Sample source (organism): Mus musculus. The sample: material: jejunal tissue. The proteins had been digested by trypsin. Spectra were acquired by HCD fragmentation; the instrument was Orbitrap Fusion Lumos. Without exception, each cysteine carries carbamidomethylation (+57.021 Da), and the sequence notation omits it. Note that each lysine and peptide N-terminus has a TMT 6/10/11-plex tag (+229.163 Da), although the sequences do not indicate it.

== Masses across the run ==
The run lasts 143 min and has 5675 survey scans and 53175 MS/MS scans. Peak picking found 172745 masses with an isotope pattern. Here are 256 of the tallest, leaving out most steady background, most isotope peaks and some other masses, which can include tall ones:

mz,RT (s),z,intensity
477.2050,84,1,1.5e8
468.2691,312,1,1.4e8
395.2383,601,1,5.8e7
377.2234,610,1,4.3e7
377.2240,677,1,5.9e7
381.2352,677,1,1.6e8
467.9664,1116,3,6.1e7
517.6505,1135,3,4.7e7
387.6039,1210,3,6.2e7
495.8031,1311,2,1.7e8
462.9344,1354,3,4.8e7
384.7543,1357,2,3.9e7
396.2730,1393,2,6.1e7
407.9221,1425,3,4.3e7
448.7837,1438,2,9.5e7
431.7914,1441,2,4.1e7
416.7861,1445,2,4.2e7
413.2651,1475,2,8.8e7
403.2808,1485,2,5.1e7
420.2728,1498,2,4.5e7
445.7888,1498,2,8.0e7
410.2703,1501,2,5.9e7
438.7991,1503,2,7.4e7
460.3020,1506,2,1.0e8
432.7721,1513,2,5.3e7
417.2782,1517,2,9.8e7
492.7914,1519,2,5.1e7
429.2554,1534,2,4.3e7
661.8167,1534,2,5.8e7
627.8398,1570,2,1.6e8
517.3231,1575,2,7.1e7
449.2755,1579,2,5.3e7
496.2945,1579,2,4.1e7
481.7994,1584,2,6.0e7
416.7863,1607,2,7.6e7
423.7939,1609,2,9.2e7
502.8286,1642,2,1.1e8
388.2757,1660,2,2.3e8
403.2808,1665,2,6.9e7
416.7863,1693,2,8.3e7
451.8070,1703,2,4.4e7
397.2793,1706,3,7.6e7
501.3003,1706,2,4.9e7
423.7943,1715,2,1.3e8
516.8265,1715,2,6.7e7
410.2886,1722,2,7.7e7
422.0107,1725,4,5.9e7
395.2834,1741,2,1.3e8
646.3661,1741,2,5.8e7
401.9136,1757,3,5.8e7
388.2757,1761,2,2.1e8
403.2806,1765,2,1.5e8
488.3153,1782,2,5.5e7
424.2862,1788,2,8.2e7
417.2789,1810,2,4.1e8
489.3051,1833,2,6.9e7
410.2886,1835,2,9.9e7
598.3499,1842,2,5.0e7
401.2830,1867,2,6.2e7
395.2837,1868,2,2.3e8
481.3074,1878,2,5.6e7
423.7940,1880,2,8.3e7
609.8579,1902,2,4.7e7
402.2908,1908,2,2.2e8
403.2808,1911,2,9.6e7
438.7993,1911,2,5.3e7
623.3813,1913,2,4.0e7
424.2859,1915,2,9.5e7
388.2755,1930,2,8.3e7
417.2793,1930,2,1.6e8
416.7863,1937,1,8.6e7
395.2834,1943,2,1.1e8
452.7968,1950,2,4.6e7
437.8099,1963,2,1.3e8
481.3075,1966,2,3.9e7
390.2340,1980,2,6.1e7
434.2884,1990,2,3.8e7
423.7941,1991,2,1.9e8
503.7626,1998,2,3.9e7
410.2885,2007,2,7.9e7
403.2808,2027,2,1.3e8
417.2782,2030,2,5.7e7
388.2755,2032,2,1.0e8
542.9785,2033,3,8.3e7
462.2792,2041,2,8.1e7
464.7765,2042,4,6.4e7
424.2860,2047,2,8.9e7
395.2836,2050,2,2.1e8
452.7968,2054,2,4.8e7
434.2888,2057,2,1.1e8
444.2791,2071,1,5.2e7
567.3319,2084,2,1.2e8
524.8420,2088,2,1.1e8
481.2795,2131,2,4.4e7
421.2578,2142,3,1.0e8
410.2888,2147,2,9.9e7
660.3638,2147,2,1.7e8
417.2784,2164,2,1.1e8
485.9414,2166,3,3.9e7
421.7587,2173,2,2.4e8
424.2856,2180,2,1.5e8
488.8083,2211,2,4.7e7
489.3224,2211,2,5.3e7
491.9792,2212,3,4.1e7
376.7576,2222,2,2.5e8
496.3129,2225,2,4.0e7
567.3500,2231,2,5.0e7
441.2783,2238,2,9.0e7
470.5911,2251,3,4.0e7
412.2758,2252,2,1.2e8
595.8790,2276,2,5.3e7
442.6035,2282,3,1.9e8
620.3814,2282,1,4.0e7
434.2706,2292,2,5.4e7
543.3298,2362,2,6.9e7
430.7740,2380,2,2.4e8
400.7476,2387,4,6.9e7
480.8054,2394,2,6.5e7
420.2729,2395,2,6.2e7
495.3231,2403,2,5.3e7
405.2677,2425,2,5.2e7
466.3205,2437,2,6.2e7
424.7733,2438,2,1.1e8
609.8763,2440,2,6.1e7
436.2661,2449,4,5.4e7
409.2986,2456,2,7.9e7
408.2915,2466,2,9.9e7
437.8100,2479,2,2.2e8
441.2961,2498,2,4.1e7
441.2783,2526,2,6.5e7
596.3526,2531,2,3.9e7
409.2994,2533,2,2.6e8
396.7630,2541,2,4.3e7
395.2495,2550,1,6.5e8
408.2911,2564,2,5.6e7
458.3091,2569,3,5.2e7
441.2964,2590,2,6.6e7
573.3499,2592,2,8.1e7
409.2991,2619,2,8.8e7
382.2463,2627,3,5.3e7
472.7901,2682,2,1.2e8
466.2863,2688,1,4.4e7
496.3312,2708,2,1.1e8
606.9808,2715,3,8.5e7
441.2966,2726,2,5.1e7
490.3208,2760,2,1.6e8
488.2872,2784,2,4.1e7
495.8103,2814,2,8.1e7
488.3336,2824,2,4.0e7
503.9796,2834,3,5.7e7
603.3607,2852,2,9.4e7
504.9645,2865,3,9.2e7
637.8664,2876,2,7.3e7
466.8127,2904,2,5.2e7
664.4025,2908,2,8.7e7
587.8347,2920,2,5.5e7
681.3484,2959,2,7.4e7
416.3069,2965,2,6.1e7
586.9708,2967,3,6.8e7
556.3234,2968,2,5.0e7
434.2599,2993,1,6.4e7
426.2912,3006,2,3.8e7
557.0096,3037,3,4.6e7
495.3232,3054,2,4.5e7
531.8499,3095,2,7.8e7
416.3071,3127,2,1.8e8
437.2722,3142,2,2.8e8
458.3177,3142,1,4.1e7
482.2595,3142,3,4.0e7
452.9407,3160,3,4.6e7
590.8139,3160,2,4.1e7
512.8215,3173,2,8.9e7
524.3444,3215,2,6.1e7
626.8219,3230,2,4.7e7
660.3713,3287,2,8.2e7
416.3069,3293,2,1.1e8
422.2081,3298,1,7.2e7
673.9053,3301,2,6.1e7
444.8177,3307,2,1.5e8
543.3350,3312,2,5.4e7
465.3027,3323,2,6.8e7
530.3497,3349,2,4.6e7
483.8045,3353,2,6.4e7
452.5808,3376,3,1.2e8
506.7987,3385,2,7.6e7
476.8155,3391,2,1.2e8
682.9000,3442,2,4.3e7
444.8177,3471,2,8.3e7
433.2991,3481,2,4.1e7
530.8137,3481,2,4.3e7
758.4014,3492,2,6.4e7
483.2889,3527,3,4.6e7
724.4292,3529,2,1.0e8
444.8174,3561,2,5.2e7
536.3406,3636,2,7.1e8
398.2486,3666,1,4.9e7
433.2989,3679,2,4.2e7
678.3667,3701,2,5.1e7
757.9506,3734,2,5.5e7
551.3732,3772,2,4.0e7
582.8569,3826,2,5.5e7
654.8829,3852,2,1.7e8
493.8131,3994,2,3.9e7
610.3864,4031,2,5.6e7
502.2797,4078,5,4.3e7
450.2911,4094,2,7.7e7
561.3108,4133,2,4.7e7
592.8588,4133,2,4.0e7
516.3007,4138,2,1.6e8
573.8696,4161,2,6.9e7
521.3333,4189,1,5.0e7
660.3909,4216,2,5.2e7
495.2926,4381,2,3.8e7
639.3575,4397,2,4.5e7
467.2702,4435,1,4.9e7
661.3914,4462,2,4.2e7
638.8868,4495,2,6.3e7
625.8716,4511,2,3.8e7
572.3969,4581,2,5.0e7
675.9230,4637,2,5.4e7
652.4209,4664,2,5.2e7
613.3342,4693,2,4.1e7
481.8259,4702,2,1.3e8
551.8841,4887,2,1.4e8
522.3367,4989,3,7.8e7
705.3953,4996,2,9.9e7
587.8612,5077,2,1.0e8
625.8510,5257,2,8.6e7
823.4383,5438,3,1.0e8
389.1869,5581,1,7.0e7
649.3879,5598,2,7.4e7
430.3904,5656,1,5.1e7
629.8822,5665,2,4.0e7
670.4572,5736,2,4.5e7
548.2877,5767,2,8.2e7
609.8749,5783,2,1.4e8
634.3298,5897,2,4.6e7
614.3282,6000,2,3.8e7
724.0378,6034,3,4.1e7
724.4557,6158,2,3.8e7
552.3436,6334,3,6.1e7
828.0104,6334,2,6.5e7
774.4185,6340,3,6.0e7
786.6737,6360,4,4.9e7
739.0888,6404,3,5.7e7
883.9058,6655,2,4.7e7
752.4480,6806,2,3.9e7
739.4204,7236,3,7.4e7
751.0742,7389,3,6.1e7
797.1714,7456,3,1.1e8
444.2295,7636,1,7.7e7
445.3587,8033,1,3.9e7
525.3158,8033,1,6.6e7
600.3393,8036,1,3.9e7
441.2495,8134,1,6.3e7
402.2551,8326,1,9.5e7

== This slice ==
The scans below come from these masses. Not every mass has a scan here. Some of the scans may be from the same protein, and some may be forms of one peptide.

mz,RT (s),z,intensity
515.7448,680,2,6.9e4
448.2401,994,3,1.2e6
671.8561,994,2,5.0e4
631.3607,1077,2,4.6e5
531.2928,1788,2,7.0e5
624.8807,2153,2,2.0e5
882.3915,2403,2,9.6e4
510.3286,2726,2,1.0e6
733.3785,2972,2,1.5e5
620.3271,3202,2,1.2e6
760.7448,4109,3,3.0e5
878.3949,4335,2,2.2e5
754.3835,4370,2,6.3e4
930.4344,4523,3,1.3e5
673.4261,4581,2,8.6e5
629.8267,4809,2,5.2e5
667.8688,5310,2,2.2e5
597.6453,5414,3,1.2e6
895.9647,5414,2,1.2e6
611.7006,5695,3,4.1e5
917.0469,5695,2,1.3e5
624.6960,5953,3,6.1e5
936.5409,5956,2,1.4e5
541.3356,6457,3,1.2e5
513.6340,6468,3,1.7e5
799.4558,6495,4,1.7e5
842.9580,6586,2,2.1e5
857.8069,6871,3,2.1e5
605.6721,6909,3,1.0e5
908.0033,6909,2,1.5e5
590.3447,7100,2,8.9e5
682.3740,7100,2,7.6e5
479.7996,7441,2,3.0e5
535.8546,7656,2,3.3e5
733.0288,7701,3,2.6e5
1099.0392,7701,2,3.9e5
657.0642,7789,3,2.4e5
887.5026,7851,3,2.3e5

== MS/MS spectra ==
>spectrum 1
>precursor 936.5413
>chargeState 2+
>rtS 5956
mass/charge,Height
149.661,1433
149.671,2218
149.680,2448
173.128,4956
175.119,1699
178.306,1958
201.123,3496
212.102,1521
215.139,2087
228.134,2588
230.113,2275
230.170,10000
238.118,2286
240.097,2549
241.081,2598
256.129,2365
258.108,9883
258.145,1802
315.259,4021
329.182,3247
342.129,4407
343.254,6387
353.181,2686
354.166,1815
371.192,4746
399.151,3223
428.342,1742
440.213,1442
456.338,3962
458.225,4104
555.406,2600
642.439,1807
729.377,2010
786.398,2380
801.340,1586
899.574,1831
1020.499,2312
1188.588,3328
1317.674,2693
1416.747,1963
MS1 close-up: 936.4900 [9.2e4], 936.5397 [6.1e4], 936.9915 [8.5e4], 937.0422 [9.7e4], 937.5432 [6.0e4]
Peptide: LLVSSIGVVGTAEQNR
Posterior probability: 0.90
Lower-ranked matches: -
Protein: D-dopachrome decarboxylase (Ddt, O35215)
Interpreted peaks: 175.12 y1; 212.10 int. GTA-H2O; 230.11 int. GTA; 230.17 intact tag; 258.15 int. SIG; 315.26 a1; 329.18 int. VGTA; 343.25 b1; 428.34 a2; 456.34 b2; 555.41 b3; 642.44 b4; 899.57 b7; 1317.67 y13; 1416.75 y14

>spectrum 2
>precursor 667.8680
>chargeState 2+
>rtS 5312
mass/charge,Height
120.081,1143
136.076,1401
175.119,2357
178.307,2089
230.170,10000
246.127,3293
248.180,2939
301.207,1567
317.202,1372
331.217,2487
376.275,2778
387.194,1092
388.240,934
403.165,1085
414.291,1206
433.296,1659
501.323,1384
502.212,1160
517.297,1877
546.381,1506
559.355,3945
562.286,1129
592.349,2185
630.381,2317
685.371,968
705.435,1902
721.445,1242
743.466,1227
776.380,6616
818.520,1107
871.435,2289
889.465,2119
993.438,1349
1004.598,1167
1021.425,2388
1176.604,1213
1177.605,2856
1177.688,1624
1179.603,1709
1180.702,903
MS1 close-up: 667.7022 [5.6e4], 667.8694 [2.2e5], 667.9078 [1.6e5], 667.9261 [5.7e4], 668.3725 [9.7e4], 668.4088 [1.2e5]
Peptide: SALCDLLGTR
Posterior probability: 0.99
Lower-ranked matches: -
Protein: Protein transport protein Sec31A (Sec31a, Q3UPL0)
Interpreted peaks: 175.12 y1; 230.17 intact tag; 317.20 b1; 388.24 b2; 501.32 b3; 559.36 y5; 776.38 b5; 889.47 b6

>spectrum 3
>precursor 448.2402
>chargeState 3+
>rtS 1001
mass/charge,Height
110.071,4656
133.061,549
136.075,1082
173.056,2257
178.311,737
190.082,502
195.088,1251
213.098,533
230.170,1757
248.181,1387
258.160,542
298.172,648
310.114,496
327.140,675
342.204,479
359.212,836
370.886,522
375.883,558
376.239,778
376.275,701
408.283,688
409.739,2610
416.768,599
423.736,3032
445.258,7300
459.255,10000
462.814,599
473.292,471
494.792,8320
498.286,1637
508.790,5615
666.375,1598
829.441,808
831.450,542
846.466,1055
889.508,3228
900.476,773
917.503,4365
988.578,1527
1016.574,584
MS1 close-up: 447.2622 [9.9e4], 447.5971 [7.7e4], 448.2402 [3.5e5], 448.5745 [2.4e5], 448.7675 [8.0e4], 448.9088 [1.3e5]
Peptide: ERPAYAVHGN
Posterior probability: 0.99
Lower-ranked matches: -
Protein: Coatomer subunit alpha (Copa, Q8CIE6)
Interpreted peaks: 110.07 imm. H; 133.06 y1; 136.08 imm. Y; 173.06 y2-NH3; 190.08 y2; 195.09 int. HG; 230.17 intact tag; 258.16 b2(2+); 298.17 b3-NH3(2+); 310.11 y3-NH3; 327.14 y3; 342.20 b4(2+); 359.21 b1; 423.74 b5(2+); 459.26 b6(2+); 498.29 b2-NH3; 508.79 b7(2+); 666.38 b4-NH3; 829.44 b5-NH3; 846.47 b5; 889.51 a6; 900.48 b6-NH3; 917.50 b6; 988.58 a7; 1016.57 b7

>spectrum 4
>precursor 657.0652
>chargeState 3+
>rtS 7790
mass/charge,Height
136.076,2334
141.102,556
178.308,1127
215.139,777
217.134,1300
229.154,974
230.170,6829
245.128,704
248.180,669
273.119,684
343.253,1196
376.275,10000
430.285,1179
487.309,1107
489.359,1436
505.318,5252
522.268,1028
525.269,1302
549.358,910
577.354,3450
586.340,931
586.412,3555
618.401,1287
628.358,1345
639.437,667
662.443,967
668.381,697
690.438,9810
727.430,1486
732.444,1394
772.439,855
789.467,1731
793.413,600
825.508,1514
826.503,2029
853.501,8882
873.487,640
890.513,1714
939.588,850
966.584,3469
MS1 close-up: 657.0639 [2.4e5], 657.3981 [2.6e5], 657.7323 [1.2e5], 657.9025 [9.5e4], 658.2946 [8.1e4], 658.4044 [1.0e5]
Peptide: LSFLYLITGNLEK
Posterior probability: 0.99
Lower-ranked matches: -
Protein: Coatomer subunit alpha (Copa, Q8CIE6)
Interpreted peaks: 136.08 imm. Y; 215.14 int. IT; 230.17 intact tag; 273.12 int. TGN; 343.25 b1; 376.28 y1; 430.29 b2; 487.31 y2-H2O; 505.32 y2; 549.36 a3; 577.35 b3; 618.40 y3; 662.44 a4; 690.44 b4; 732.44 y4; 772.44 y5-NH3; 789.47 y5; 825.51 a5; 853.50 b5; 873.49 y6-NH3; 890.51 y6; 966.58 b6

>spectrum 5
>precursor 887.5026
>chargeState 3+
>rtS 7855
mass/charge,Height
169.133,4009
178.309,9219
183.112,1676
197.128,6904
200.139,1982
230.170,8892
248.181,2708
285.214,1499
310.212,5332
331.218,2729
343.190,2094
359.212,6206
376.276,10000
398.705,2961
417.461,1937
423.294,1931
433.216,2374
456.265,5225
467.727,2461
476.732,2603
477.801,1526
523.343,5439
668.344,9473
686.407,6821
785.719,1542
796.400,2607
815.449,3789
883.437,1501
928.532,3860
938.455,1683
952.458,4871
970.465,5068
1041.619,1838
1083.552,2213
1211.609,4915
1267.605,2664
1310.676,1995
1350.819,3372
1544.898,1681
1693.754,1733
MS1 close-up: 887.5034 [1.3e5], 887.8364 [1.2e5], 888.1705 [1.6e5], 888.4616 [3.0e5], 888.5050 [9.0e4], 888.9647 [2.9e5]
Peptide: EPPDQSSIQVPVLLLEYFK
Posterior probability: 0.99
Lower-ranked matches: -
Protein: E3 ubiquitin-protein ligase DTX3L (Dtx3l, Q3UIR3)
Interpreted peaks: 169.13 int. VP-CO; 197.13 int. VP; 230.17 intact tag; 310.21 int. PVL; 331.22 a1; 359.21 b1; 376.28 y1; 423.29 int. PVLL; 456.27 b2; 523.34 y2; 668.34 b4; 686.41 y3; 796.40 b5; 815.45 y4; 883.44 b6; 928.53 y5; 952.46 b7-H2O; 970.47 b7; 1041.62 y6; 1083.55 b8; 1211.61 b9; 1310.68 b10; 1350.82 y9

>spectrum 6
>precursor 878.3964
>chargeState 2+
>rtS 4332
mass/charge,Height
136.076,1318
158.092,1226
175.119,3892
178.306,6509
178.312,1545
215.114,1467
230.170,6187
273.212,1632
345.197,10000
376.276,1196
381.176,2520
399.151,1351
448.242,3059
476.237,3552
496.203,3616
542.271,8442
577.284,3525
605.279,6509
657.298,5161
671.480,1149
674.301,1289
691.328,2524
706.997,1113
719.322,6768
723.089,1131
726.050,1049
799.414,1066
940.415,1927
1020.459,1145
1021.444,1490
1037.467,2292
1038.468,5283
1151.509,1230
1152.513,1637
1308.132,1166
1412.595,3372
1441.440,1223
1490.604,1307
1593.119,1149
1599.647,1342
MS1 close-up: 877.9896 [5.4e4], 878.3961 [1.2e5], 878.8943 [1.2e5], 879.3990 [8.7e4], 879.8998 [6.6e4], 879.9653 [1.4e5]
Peptide: DMENPPADDYFGR
Posterior probability: 0.99
Lower-ranked matches: -
Protein: Lipoma-preferred partner homolog (Lpp, Q8BFW7)
Interpreted peaks: 136.08 imm. Y; 158.09 y1-NH3; 175.12 y1; 215.11 y2-NH3; 230.17 intact tag; 345.20 b1; 381.18 int. PPAD; 399.15 int. PADD; 448.24 a2; 476.24 b2; 496.20 int. PPADD; 542.27 y4; 577.28 a3; 605.28 b3; 657.30 y5; 691.33 a4; 719.32 b4; 940.42 y8; 1037.47 y9; 1151.51 y10; 1152.51 y10+i

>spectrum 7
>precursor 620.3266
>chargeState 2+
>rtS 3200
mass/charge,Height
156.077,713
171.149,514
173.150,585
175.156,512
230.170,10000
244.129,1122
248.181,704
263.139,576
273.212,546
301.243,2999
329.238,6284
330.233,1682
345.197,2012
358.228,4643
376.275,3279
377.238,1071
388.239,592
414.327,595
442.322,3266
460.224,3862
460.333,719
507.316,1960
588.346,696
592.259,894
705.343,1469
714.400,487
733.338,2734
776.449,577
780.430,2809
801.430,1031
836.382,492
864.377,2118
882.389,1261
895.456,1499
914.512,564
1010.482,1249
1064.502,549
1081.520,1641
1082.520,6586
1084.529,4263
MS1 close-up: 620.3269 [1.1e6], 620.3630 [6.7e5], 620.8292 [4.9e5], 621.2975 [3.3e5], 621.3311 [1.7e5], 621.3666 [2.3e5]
Peptide: DDTESSK
Posterior probability: 0.70
Lower-ranked matches: anything else [0.30]
Protein: Glutamine--fructose-6-phosphate aminotransferase [isomerizing] 2 (Gfpt2, Q9Z2Z9), if the peptide is right
Interpreted peaks: 230.17 intact tag; 345.20 b1; 376.28 y1; 460.22 b2; 780.43 y5; 836.38 a6; 864.38 b6; 895.46 y6

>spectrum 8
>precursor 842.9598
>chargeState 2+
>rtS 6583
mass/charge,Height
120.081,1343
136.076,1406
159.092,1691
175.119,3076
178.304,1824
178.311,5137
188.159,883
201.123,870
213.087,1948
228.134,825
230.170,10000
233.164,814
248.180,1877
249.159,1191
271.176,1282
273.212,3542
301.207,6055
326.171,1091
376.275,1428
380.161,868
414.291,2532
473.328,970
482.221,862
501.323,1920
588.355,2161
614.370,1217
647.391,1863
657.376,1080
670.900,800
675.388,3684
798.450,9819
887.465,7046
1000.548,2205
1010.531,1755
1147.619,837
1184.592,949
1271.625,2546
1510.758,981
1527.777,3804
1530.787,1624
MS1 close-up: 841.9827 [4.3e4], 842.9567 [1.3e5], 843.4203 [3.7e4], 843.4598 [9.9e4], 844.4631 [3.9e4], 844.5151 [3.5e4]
Peptide: ALSSSPDLFSYIR
Posterior probability: 0.99
Lower-ranked matches: -
Protein: Amino acid transporter heavy chain SLC3A2 (Slc3a2, P10852)
Interpreted peaks: 120.08 imm. F; 136.08 imm. Y; 175.12 y1; 201.12 int. LS; 213.09 int. PD; 230.17 intact tag; 271.18 y2-NH3; 273.21 a1; 301.21 b1; 326.17 int. PDL; 414.29 b2; 473.33 a3; 501.32 b3; 588.36 b4; 647.39 a5; 657.38 b5-H2O; 675.39 b5; 798.45 y6; 887.47 b7; 1000.55 b8; 1010.53 y8; 1147.62 b9; 1184.59 y10; 1271.63 y11

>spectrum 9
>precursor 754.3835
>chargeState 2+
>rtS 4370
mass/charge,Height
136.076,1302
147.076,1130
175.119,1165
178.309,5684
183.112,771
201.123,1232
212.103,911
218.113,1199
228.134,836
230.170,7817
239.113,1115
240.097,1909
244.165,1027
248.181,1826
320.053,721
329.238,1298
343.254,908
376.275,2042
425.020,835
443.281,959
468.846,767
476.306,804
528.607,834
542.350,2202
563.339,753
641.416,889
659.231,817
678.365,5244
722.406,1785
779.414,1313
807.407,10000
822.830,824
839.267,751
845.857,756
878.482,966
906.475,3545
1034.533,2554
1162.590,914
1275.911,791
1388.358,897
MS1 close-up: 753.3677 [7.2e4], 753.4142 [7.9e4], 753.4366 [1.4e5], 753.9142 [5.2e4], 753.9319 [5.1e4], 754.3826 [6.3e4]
Peptide: VFSDEVQQQAQ
Posterior probability: 0.99
Lower-ranked matches: -
Protein: Eukaryotic translation initiation factor 3 subunit L (Eif3l, Q8QZY1)
Interpreted peaks: 147.08 y1; 218.11 y2; 230.17 intact tag; 329.24 b1; 476.31 b2; 563.34 b3; 678.37 b4; 779.41 a5; 807.41 b5; 878.48 a6; 906.48 b6; 1034.53 b7; 1162.59 b8

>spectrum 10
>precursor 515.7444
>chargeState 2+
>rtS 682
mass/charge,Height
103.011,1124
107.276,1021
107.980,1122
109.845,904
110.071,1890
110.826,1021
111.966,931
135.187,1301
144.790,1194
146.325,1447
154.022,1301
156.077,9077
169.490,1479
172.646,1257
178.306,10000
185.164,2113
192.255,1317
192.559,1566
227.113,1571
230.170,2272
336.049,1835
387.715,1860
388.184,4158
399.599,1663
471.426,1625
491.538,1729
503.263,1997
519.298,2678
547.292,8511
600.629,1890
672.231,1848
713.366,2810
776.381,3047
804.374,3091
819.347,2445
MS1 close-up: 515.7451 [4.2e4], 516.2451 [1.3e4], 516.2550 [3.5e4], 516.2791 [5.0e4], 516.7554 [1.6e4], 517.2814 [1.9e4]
Peptide: STEPCAH
Posterior probability: 0.85
Lower-ranked matches: anything else [0.15]
Protein: D-dopachrome decarboxylase (Ddt, O35215)
Interpreted peaks: 110.07 imm. H; 156.08 y1; 227.11 y2; 230.17 intact tag; 519.30 a3; 547.29 b3; 776.38 a5; 804.37 b5

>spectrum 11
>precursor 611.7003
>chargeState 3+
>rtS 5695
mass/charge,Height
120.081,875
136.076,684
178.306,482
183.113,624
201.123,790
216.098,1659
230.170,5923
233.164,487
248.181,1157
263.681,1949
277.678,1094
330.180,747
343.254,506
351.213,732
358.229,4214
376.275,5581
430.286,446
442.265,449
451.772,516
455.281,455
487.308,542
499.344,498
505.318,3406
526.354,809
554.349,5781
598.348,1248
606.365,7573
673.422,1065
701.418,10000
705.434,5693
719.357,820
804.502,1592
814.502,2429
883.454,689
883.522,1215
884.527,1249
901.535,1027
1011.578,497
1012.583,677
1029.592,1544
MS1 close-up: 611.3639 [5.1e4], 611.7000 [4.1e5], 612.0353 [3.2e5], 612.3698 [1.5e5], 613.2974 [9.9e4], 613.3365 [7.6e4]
Peptide: QPVFISQVVTEK
Posterior probability: 0.99
Lower-ranked matches: -
Protein: Protein transport protein Sec31A (Sec31a, Q3UPL0)
Interpreted peaks: 120.08 imm. F; 183.11 int. IS-H2O; 201.12 int. IS; 216.10 int. SQ; 230.17 intact tag; 358.23 b1; 376.28 y1; 455.28 b2; 487.31 y2-H2O; 505.32 y2; 526.35 a3; 554.35 b3; 606.37 y3; 673.42 a4; 701.42 b4; 705.43 y4; 804.50 y5; 814.50 b5; 883.52 b6-H2O; 884.53 b6-H2O+i; 901.54 b6; 1011.58 b7-H2O; 1029.59 b7

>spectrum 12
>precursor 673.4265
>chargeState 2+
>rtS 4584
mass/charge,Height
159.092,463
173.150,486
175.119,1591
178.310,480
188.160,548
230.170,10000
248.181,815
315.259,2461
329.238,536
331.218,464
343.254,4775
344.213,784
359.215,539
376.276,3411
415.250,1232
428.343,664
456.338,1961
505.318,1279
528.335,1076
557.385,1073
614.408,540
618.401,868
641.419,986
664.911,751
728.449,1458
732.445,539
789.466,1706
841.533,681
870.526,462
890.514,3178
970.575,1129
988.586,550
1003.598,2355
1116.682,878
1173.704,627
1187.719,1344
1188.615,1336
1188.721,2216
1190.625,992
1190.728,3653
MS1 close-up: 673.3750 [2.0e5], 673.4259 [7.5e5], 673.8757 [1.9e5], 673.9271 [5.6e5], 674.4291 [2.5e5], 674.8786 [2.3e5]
Compared with scan 4, this peptide measures about 623.34 Da lighter. The peaks in common include that scan's b1, y1, y2, y3, y4, y5 and y6.
Peptide: LITGNLEK
Posterior probability: 0.99
Lower-ranked matches: -
Protein: Coatomer subunit alpha (Copa, Q8CIE6)
Interpreted peaks: 230.17 intact tag; 315.26 a1; 343.25 b1; 376.28 y1; 428.34 a2; 456.34 b2; 505.32 y2; 557.39 b3; 614.41 b4; 618.40 y3; 664.91 parent-NH3(2+); 728.45 b5; 732.45 y4; 789.47 y5; 841.53 b6; 890.51 y6; 970.58 b7; 1003.60 y7

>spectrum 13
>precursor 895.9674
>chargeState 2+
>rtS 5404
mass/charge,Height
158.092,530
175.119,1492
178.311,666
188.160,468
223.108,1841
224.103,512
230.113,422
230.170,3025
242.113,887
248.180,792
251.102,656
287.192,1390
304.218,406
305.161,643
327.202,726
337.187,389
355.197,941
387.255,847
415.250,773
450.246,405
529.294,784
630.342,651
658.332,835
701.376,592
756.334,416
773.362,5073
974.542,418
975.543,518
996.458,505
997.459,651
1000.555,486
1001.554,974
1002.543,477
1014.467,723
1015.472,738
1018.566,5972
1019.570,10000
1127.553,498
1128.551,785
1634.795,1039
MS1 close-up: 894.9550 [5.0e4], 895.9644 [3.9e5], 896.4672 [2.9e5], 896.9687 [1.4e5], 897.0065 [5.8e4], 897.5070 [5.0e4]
Peptide: GQNEDPGSLLTQFR
Posterior probability: 0.99
Lower-ranked matches: -
Protein: Amino acid transporter heavy chain SLC3A2 (Slc3a2, P10852)
Interpreted peaks: 158.09 y1-NH3; 175.12 y1; 224.10 int. PGS-H2O; 230.11 int. TQ; 230.17 intact tag; 242.11 int. PGS; 287.19 b1; 305.16 y2-NH3; 355.20 int. PGSL; 387.26 a2; 415.25 b2; 450.25 y3; 529.29 b3; 630.34 a4; 658.33 b4; 756.33 b5-NH3; 773.36 b5; 996.46 b8-H2O; 1000.56 y9-H2O; 1014.47 b8; 1015.47 b8+i; 1018.57 y9; 1127.55 b9

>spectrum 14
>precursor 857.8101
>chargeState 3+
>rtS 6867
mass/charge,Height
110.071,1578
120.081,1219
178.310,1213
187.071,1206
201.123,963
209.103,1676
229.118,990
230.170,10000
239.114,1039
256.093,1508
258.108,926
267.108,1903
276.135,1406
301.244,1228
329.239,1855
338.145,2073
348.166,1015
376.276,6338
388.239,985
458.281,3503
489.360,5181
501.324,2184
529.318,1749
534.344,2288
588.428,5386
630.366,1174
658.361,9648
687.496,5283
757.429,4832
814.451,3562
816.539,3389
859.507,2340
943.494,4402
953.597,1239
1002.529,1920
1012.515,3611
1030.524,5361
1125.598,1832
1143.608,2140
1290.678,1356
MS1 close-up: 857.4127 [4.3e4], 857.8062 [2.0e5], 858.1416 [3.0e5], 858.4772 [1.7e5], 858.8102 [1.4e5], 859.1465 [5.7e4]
Peptide: VEAEVGESLFQEAHEVVLK
Posterior probability: 0.99
Lower-ranked matches: -
Protein: Glutathione S-transferase theta-3 (Gstt3, Q99L20)
Interpreted peaks: 110.07 imm. H; 120.08 imm. F; 187.07 int. GE; 201.12 int. SL; 209.10 int. AH; 229.12 int. EV; 230.17 intact tag; 239.11 int. HE-CO; 258.11 int. QE; 267.11 int. HE; 276.14 int. FQ; 301.24 a1; 329.24 b1; 338.15 int. EAH; 376.28 y1; 458.28 b2; 489.36 y2; 501.32 a3; 529.32 b3; 588.43 y3; 630.37 a4; 658.36 b4; 687.50 y4; 757.43 b5; 814.45 b6; 816.54 y5; 943.49 b7; 953.60 y6; 1002.53 a8; 1012.52 b8-H2O; 1030.52 b8; 1125.60 b9-H2O; 1143.61 b9; 1290.68 b10

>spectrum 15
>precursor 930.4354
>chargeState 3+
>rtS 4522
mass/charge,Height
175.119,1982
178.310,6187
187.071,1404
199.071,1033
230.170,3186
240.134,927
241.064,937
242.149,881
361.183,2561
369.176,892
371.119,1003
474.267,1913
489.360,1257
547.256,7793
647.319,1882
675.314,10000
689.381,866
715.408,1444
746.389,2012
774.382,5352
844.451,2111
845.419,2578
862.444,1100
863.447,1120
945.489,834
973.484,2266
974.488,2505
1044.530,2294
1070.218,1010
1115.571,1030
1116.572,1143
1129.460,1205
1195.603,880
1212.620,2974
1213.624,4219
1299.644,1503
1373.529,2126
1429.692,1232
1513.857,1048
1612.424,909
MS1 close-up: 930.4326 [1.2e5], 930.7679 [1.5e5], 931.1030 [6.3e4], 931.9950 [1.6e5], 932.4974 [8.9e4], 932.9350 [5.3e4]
Peptide: DSDQVAQSDGEESPAAEEQLLGER
Posterior probability: 0.99
Lower-ranked matches: -
Protein: Protein transport protein Sec31A (Sec31a, Q3UPL0)
Interpreted peaks: 175.12 y1; 187.07 int. GE; 230.17 intact tag; 240.13 int. PAA; 242.15 int. QL; 361.18 y3; 369.18 int. PAAE; 474.27 y4; 547.26 b3; 647.32 a4; 675.31 b4; 715.41 y6; 746.39 a5; 774.38 b5; 844.45 y7; 845.42 b6; 945.49 a7; 973.48 b7; 974.49 b7+i; 1044.53 y9; 1115.57 y10; 1116.57 y10+i; 1195.60 y11-NH3; 1212.62 y11; 1213.62 y11+i; 1299.64 y12

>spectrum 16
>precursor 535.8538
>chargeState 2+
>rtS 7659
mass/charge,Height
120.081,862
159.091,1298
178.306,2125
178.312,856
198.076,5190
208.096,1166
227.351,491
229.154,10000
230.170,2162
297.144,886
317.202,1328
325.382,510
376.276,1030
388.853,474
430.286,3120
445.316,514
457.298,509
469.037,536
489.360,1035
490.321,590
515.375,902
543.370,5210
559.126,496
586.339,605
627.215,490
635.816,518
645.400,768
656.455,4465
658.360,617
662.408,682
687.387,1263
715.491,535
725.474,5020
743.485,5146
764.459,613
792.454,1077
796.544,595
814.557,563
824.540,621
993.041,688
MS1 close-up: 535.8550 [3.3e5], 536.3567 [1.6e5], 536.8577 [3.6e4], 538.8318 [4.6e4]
Peptide: SILLSVPL
Posterior probability: 0.99
Lower-ranked matches: -
Protein: Coatomer subunit alpha (Copa, Q8CIE6)
Interpreted peaks: 229.15 y2; 230.17 intact tag; 317.20 b1; 430.29 b2; 515.38 a3; 543.37 b3; 656.46 b4; 715.49 a5; 725.47 b5-H2O; 743.49 b5; 824.54 b6-H2O

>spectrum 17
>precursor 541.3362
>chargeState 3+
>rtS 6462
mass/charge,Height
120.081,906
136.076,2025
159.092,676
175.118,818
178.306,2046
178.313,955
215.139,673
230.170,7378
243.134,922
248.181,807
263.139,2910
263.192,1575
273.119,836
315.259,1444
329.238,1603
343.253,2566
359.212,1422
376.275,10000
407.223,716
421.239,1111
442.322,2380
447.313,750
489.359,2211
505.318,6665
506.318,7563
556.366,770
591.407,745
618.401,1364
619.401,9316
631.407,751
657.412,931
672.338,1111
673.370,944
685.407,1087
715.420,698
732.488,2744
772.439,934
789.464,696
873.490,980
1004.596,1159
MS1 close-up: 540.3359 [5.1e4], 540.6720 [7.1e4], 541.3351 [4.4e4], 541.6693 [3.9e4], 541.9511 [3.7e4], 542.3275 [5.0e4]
Against scan 12, this peptide measures about 276.15 Da heavier. The peaks in common include scan 12's b1, y1, y2, y3 and y5. Moved by the same mass: scan 12's b2 to 732.49 (b4 here), b5 to 1004.60 (b7 here).
Peptide: LYLITGNLEK
Posterior probability: 0.99
Lower-ranked matches: -
Protein: Coatomer subunit alpha (Copa, Q8CIE6)
Interpreted peaks: 136.08 imm. Y; 215.14 int. IT; 230.17 intact tag; 243.13 int. LE; 273.12 int. TGN; 315.26 a1; 343.25 b1; 376.28 y1; 505.32 y2; 506.32 b2; 591.41 a3; 618.40 y3; 619.40 b3; 715.42 y4-NH3; 732.49 b4; 772.44 y5-NH3; 789.46 y5; 873.49 y6-NH3; 1004.60 b7

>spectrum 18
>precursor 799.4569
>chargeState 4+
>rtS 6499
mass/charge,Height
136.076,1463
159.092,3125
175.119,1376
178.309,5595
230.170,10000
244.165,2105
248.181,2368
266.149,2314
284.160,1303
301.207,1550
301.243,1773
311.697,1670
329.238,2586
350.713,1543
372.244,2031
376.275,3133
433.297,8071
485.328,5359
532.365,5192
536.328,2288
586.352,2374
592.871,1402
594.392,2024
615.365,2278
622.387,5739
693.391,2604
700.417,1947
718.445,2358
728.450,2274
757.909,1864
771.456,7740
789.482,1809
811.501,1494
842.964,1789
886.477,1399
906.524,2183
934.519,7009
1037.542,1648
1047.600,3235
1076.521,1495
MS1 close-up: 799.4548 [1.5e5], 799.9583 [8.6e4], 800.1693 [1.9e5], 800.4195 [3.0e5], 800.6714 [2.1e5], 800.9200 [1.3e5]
Peptide: AALHPPALAILSHTPDGATQTIAWVGK
Posterior probability: 0.90
Lower-ranked matches: -
Protein: Probable aminopeptidase NPEPL1 (Npepl1, Q6NSR8)
Interpreted peaks: 159.09 imm. W; 230.17 intact tag; 266.15 int. PPA; 301.21 b1; 311.70 b4(2+); 372.24 b2; 376.28 y1; 433.30 y2; 485.33 b3; 532.37 y3; 536.33 b9(2+); 592.87 b10(2+); 594.39 a4; 622.39 b4; 718.45 y4; 789.48 y5

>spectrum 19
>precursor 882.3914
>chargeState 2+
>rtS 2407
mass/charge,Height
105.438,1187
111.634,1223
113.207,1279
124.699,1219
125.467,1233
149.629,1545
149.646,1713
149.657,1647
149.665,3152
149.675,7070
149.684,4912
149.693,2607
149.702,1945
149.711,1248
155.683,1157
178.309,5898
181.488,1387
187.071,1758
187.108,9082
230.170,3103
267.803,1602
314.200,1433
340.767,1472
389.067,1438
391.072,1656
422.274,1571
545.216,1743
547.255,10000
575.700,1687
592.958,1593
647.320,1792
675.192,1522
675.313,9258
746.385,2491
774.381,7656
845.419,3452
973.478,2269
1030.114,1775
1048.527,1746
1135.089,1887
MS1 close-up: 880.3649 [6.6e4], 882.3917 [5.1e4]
Relative to scan 15, this peptide measures about 1025.52 Da lighter. Shared peaks include that scan's b3, b4, b5, b6 and b7. Shifted by that mass: scan 15's y11 to 187.11 (y2 here).
Peptide: DSDQVAQSDGEESPA
Posterior probability: 0.80
Lower-ranked matches: anything else [0.20]
Protein: Protein transport protein Sec31A (Sec31a, Q3UPL0), if the peptide is right
Interpreted peaks: 187.11 y2; 230.17 intact tag; 547.26 b3; 647.32 a4; 675.31 b4; 746.39 a5; 774.38 b5; 845.42 b6; 973.48 b7

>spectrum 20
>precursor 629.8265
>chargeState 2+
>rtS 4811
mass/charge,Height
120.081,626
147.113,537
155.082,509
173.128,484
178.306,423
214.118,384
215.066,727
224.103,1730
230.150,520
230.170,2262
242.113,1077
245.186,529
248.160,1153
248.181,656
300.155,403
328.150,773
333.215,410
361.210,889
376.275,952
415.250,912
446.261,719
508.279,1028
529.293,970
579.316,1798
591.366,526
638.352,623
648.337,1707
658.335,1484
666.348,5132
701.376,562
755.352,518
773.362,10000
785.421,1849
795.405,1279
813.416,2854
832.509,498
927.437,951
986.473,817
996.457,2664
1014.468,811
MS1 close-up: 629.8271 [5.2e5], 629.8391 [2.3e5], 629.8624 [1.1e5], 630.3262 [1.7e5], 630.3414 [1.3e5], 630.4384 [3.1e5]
Against scan 13, this peptide measures about 532.28 Da lighter. Shared peaks include scan 13's b2, b3, b4, b5 and b8.
Peptide: GQNEDPGSLL
Posterior probability: 0.99
Lower-ranked matches: -
Protein: Amino acid transporter heavy chain SLC3A2 (Slc3a2, P10852)
Interpreted peaks: 224.10 int. PGS-H2O; 230.17 intact tag; 242.11 int. PGS; 245.19 y2; 415.25 b2; 529.29 b3; 658.34 b4; 755.35 b5-H2O; 773.36 b5; 927.44 b7; 986.47 a8; 996.46 b8-H2O; 1014.47 b8

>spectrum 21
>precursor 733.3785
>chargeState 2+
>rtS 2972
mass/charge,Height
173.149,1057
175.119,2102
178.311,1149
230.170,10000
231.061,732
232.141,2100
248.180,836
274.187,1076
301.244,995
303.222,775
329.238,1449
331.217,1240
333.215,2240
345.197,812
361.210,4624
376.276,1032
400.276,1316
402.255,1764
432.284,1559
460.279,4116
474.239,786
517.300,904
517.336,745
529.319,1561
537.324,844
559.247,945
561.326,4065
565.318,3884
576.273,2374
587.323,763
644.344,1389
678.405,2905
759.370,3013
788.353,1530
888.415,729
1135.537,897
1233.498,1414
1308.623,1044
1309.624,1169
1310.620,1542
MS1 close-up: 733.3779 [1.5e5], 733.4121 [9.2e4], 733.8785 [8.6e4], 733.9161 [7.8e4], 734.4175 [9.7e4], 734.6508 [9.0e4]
Peptide: TAYLPDNTEGR
Posterior probability: 0.99
Lower-ranked matches: -
Protein: E3 ubiquitin-protein ligase DTX3L (Dtx3l, Q3UIR3)
Interpreted peaks: 175.12 y1; 230.17 intact tag; 232.14 y2; 303.22 a1; 331.22 b1; 402.26 b2; 537.32 a3; 559.25 y5-NH3; 565.32 b3; 576.27 y5; 678.41 b4; 788.35 y7; 1135.54 y10

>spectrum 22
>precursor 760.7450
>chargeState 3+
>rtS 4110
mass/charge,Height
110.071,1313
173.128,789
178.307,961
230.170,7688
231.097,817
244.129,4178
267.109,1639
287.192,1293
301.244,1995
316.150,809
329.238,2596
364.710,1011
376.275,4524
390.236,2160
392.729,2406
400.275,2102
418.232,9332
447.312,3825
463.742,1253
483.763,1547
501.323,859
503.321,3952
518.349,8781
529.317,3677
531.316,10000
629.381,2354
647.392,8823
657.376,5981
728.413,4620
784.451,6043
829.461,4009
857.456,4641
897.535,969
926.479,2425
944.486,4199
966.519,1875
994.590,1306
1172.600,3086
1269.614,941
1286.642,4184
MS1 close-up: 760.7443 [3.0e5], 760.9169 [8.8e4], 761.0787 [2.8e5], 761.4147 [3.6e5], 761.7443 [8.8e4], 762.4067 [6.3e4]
Peptide: VAEQAESIDNPLHEAAK
Posterior probability: 0.99
Lower-ranked matches: -
Protein: Osteoclast-stimulating factor 1 (Ostf1, Q62422)
Interpreted peaks: 110.07 imm. H; 230.17 intact tag; 267.11 int. HE; 301.24 a1; 316.15 int. SID; 329.24 b1; 376.28 y1; 392.73 y5(2+); 400.28 b2; 447.31 y2; 501.32 a3; 518.35 y3; 529.32 b3; 629.38 y4-H2O; 647.39 y4; 657.38 b4; 728.41 b5; 784.45 y5; 829.46 a6; 857.46 b6; 897.54 y6; 926.48 b7-H2O; 944.49 b7; 994.59 y7; 1172.60 b9; 1269.61 b10-NH3; 1286.64 b10

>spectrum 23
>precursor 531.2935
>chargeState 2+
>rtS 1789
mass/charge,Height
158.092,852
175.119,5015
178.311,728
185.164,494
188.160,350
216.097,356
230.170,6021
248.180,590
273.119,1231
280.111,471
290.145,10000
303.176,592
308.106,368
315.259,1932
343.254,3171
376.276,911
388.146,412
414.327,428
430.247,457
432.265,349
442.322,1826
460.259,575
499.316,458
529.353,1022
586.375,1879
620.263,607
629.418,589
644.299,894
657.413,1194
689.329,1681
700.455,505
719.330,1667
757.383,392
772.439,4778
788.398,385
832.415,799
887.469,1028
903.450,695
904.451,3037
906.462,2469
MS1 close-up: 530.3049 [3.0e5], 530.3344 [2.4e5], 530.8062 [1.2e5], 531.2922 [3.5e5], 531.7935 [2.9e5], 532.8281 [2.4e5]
Peptide: IVSGADDR
Posterior probability: 0.99
Lower-ranked matches: -
Protein: Coatomer subunit alpha (Copa, Q8CIE6)
Interpreted peaks: 158.09 y1-NH3; 175.12 y1; 216.10 int. SGA; 230.17 intact tag; 273.12 y2-NH3; 290.15 y2; 315.26 a1; 343.25 b1; 388.15 y3-NH3; 414.33 a2; 442.32 b2; 529.35 b3; 586.38 b4; 620.26 y6; 629.42 a5; 657.41 b5; 719.33 y7; 772.44 b6; 887.47 b7

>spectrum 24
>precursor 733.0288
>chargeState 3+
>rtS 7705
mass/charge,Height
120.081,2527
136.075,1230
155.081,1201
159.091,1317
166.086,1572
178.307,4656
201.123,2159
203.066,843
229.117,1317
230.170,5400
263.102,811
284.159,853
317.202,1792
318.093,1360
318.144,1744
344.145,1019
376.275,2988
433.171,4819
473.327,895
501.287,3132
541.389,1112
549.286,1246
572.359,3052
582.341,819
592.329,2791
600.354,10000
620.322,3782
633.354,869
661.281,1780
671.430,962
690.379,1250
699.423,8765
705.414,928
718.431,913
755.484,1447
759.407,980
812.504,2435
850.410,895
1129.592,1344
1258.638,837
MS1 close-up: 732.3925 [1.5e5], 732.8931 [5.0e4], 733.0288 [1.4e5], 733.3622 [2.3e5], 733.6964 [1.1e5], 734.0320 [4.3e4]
Peptide: SPSVVISDDEPGYDLDLF
Posterior probability: 0.90
Lower-ranked matches: -
Protein: Hypoxanthine-guanine phosphoribosyltransferase (Hprt1, P00493)
Interpreted peaks: 120.08 imm. F; 136.08 imm. Y; 166.09 y1; 230.17 intact tag; 284.16 int. PSV; 317.20 b1; 318.09 int. SDD; 318.14 int. PGY; 344.15 int. DLD; 433.17 int. PGYD; 501.29 b3; 572.36 a4; 582.34 b4-H2O; 600.35 b4; 661.28 int. PGYDLD; 671.43 a5; 699.42 b5; 812.50 b6; 1129.59 b9; 1258.64 b10

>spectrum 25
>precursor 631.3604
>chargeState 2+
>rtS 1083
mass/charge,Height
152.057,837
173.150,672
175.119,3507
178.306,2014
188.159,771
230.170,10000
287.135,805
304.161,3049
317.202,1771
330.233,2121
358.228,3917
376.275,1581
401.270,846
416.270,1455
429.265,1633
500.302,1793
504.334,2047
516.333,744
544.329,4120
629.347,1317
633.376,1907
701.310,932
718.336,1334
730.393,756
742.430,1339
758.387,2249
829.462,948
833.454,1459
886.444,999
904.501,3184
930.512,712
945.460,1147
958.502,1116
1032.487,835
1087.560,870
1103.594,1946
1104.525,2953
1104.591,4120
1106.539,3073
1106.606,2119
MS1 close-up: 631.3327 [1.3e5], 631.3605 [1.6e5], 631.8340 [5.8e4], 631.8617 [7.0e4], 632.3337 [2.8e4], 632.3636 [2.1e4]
Peptide: QAAEEQK
Posterior probability: 0.99
Lower-ranked matches: -
Protein: Cytochrome c oxidase assembly protein COX14 (Cox14, Q8BH51)
Interpreted peaks: 230.17 intact tag; 330.23 a1; 358.23 b1; 376.28 y1; 401.27 a2; 429.27 b2; 500.30 b3; 504.33 y2; 629.35 b4; 633.38 y3; 730.39 a5; 758.39 b5; 833.45 y5; 886.44 b6; 904.50 y6
Another precursor seems to contribute: SVQPTSEER/2 at m/z 631.33, with 175.12 y1; 304.16 y2; 416.27 b2; 544.33 b3; 718.34 y6; 742.43 b5; 829.46 b6; 945.46 y8; 958.50 b7

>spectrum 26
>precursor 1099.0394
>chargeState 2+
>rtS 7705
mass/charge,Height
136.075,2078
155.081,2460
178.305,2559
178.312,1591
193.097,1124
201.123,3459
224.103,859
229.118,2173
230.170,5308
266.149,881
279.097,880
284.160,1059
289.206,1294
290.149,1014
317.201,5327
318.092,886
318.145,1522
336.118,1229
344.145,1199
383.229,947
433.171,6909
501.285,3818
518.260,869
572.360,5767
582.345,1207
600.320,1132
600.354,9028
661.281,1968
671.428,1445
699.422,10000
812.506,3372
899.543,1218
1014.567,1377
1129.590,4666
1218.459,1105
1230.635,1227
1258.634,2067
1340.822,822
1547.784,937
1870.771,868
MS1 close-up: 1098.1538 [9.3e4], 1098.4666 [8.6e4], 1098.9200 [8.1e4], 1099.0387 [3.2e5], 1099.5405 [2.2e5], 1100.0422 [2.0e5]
The same neutral mass as scan 24, in a different charge state and at about the same time. Recurring here: scan 24's b1, b3, b4, b5, b6, b9 and b10.
Peptide: SPSVVISDDEPGYDLDLF
Posterior probability: 0.99
Lower-ranked matches: -
Protein: Hypoxanthine-guanine phosphoribosyltransferase (Hprt1, P00493)
Interpreted peaks: 136.08 imm. Y; 155.08 int. PG; 201.12 int. IS; 229.12 int. DL; 230.17 intact tag; 266.15 int. PSV-H2O; 279.10 int. YD; 284.16 int. PSV; 289.21 a1; 317.20 b1; 318.09 int. SDD; 318.15 int. PGY; 336.12 int. GYD; 344.15 int. DLD; 383.23 int. PSVV; 433.17 int. PGYD; 501.29 b3; 572.36 a4; 582.35 b4-H2O; 600.35 b4; 661.28 int. PGYDLD; 671.43 a5; 699.42 b5; 812.51 b6; 899.54 b7; 1014.57 b8; 1129.59 b9; 1230.64 a10; 1258.63 b10

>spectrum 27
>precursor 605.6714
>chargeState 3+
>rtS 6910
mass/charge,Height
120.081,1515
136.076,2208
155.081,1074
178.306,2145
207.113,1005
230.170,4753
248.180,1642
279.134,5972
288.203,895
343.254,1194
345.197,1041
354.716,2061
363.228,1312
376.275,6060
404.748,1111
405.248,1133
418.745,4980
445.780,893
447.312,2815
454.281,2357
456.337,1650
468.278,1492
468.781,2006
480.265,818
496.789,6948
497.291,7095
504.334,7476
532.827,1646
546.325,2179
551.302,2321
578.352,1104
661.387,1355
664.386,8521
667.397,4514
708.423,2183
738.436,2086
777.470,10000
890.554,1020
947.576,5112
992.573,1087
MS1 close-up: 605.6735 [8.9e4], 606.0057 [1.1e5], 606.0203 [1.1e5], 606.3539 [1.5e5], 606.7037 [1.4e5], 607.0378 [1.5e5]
Peptide: LLHDQVGVIQFGPY
Posterior probability: 0.99
Lower-ranked matches: -
Protein: Coatomer subunit alpha (Copa, Q8CIE6)
Interpreted peaks: 120.08 imm. F; 136.08 imm. Y; 230.17 intact tag; 279.13 y2; 343.25 b1; 354.72 b4(2+); 418.75 b5(2+); 456.34 b2; 468.28 b6(2+); 496.79 b7(2+); 497.29 b7(2+)+i; 546.33 b8(2+); 708.42 b4; 992.57 b7

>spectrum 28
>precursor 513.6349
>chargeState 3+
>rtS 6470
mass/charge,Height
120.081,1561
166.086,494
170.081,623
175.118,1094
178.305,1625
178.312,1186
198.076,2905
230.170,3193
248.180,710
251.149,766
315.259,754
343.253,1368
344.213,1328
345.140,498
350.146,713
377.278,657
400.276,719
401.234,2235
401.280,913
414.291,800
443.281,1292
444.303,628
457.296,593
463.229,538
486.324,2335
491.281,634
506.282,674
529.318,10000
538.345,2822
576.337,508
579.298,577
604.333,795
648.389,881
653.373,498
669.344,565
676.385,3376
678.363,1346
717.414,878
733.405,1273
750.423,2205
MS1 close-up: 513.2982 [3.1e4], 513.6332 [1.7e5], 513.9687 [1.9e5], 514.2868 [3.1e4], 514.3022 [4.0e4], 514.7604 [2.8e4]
Peptide: LADFIPDHLLR
Posterior probability: 0.99
Lower-ranked matches: -
Protein: Amino acid transporter heavy chain SLC3A2 (Slc3a2, P10852)
Interpreted peaks: 120.08 imm. F; 175.12 y1; 230.17 intact tag; 251.15 int. HL; 315.26 a1; 343.25 b1; 350.15 int. PDH; 414.29 b2; 463.23 int. IPDH; 529.32 b3; 538.35 y4; 648.39 a4; 653.37 y5; 676.39 b4; 750.42 y6

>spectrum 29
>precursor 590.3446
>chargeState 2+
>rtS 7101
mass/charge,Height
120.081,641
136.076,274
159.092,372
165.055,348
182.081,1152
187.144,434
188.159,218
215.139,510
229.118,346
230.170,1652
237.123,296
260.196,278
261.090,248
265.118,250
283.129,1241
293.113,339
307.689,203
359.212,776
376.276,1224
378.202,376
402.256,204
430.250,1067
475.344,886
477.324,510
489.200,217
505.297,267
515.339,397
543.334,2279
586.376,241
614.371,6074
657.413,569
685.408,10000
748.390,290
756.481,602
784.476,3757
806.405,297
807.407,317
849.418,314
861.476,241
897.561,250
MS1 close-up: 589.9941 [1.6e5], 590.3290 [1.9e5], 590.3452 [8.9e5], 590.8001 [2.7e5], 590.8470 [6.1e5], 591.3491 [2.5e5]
Peptide: EALAAVLTY
Posterior probability: 0.99
Lower-ranked matches: -
Protein: Protein transport protein Sec31A (Sec31a, Q3UPL0)
Interpreted peaks: 136.08 imm. Y; 182.08 y1; 187.14 int. LT-CO; 215.14 int. LT; 230.17 intact tag; 265.12 y2-H2O; 283.13 y2; 359.21 b1; 378.20 y3-H2O; 402.26 a2; 430.25 b2; 515.34 a3; 543.33 b3; 586.38 a4; 614.37 b4; 657.41 a5; 685.41 b5; 756.48 a6; 784.48 b6; 897.56 b7

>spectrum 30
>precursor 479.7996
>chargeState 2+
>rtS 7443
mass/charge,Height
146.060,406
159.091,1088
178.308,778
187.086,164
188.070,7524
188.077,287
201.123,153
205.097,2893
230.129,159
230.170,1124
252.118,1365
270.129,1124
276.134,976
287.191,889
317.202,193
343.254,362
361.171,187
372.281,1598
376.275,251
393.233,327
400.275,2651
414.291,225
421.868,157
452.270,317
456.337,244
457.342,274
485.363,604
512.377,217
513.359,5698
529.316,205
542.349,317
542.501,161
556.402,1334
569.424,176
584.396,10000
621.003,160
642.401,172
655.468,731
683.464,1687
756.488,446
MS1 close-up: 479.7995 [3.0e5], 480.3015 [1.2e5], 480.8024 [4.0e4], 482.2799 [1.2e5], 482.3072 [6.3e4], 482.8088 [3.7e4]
Peptide: GILAVAW
Posterior probability: 0.99
Lower-ranked matches: -
Protein: Protein transport protein Sec31A (Sec31a, Q3UPL0)
Interpreted peaks: 159.09 imm. W; 187.09 y1-H2O; 205.10 y1; 230.17 intact tag; 276.13 y2; 287.19 b1; 372.28 a2; 400.28 b2; 485.36 a3; 513.36 b3; 556.40 a4; 584.40 b4; 655.47 a5; 683.46 b5

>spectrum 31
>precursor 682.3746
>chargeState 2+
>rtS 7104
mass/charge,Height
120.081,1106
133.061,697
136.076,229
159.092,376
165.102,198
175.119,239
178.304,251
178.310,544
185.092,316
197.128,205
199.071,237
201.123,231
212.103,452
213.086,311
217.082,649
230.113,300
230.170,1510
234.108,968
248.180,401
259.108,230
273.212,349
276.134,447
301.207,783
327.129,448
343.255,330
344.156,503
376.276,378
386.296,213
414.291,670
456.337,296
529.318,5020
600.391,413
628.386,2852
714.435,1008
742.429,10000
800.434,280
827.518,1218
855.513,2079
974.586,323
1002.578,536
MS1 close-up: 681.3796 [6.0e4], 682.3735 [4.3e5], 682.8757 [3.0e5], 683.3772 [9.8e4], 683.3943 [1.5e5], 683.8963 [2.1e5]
Peptide: ALDVNIFQTN
Posterior probability: 0.99
Lower-ranked matches: -
Protein: Protein transport protein Sec31A (Sec31a, Q3UPL0)
Interpreted peaks: 120.08 imm. F; 133.06 y1; 212.10 int. QT-H2O; 217.08 y2-NH3; 230.11 int. QT; 230.17 intact tag; 234.11 y2; 273.21 a1; 276.13 int. FQ; 301.21 b1; 344.16 y3-H2O; 386.30 a2; 414.29 b2; 529.32 b3; 600.39 a4; 628.39 b4; 714.44 a5; 742.43 b5; 827.52 a6; 855.51 b6; 974.59 a7; 1002.58 b7

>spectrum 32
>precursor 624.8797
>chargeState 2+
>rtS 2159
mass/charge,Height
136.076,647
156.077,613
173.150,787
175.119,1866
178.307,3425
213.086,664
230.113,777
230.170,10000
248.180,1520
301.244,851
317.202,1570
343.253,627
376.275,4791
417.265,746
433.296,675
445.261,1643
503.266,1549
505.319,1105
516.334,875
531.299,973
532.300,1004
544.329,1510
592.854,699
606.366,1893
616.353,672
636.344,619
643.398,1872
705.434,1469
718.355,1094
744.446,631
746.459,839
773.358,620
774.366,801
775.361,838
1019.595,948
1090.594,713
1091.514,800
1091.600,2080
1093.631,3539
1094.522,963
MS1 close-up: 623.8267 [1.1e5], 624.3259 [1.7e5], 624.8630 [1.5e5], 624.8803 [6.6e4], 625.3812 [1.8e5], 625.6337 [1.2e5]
Compared with scan 11, this peptide measures about 584.33 Da lighter. Shared peaks include scan 11's y1, y2, y3 and y4. Moved by the same mass: scan 11's b6 to 317.20 (b1 here), b7 to 445.26 (b2 here).
Peptide: SQVVTEK
Posterior probability: 0.99
Lower-ranked matches: -
Protein: Protein transport protein Sec31A (Sec31a, Q3UPL0)
Interpreted peaks: 230.17 intact tag; 317.20 b1; 376.28 y1; 417.27 a2; 445.26 b2; 505.32 y2; 516.33 a3; 544.33 b3; 606.37 y3; 643.40 b4; 705.43 y4; 744.45 b5

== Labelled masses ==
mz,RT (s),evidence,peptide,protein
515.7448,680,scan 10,STEPCAH,Ddt
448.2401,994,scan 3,ERPAYAVHGN,Copa
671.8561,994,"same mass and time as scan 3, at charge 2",ERPAYAVHGN,Copa
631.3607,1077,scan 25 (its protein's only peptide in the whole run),QAAEEQK,Cox14 (rests on one peptide)
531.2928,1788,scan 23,IVSGADDR,Copa
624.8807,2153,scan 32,SQVVTEK,Sec31a
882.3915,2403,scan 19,DSDQVAQSDGEESPA (uncertain),"Sec31a, if the peptide is right"
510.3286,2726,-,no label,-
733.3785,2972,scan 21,TAYLPDNTEGR,Dtx3l
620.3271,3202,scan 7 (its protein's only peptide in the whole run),DDTESSK (uncertain),"Gfpt2, if the peptide is right (rests on one peptide)"
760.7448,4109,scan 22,VAEQAESIDNPLHEAAK,Ostf1
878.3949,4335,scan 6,DMENPPADDYFGR,Lpp
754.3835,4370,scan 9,VFSDEVQQQAQ,Eif3l
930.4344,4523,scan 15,DSDQVAQSDGEESPAAEEQLLGER,Sec31a
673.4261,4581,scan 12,LITGNLEK,Copa
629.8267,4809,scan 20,GQNEDPGSLL,Slc3a2
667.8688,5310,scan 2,SALCDLLGTR,Sec31a
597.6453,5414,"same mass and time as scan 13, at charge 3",GQNEDPGSLLTQFR,Slc3a2
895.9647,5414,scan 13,GQNEDPGSLLTQFR,Slc3a2
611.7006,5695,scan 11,QPVFISQVVTEK,Sec31a
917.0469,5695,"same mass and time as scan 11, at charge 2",QPVFISQVVTEK,Sec31a
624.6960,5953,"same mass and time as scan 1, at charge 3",LLVSSIGVVGTAEQNR,Ddt
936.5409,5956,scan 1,LLVSSIGVVGTAEQNR,Ddt
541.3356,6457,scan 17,LYLITGNLEK,Copa
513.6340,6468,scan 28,LADFIPDHLLR,Slc3a2
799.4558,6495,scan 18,AALHPPALAILSHTPDGATQTIAWVGK,Npepl1
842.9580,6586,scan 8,ALSSSPDLFSYIR,Slc3a2
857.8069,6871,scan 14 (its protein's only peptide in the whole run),VEAEVGESLFQEAHEVVLK,Gstt3 (rests on one peptide)
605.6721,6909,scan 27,LLHDQVGVIQFGPY,Copa
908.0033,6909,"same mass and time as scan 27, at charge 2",LLHDQVGVIQFGPY,Copa
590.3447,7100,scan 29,EALAAVLTY,Sec31a
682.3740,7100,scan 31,ALDVNIFQTN,Sec31a
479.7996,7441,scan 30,GILAVAW,Sec31a
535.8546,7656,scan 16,SILLSVPL,Copa
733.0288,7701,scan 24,SPSVVISDDEPGYDLDLF,Hprt1
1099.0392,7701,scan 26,SPSVVISDDEPGYDLDLF,Hprt1
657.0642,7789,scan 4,LSFLYLITGNLEK,Copa
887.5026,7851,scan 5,EPPDQSSIQVPVLLLEYFK,Dtx3l

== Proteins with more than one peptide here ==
- Scans 1 and 10: 2 peptides of D-dopachrome decarboxylase (Ddt, O35215). These scans cover residues 53-75 of its 118 residues.
- Scans 2, 11, 15, 29, 30, 31 and 32: 7 peptides of Protein transport protein Sec31A (Sec31a, Q3UPL0). These scans cover residues 127-136, 262-268, 424-435, 519-542, 650-658 and 665-674 of its 1230 residues. Scan 19 may belong here too.
- Scans 3, 4, 12, 16, 17, 23 and 27: 7 peptides of Coatomer subunit alpha (Copa, Q8CIE6). These scans cover residues 220-227, 322-331, 703-715, 942-955 and 1031-1038 of its 1224 residues.
- Scans 5 and 21: 2 peptides of E3 ubiquitin-protein ligase DTX3L (Dtx3l, Q3UIR3). These scans cover residues 234-252 and 669-679 of its 748 residues.
- Scans 8, 13, 20 and 28: 4 peptides of Amino acid transporter heavy chain SLC3A2 (Slc3a2, P10852). These scans cover residues 335-345, 404-417 and 436-448 of its 526 residues.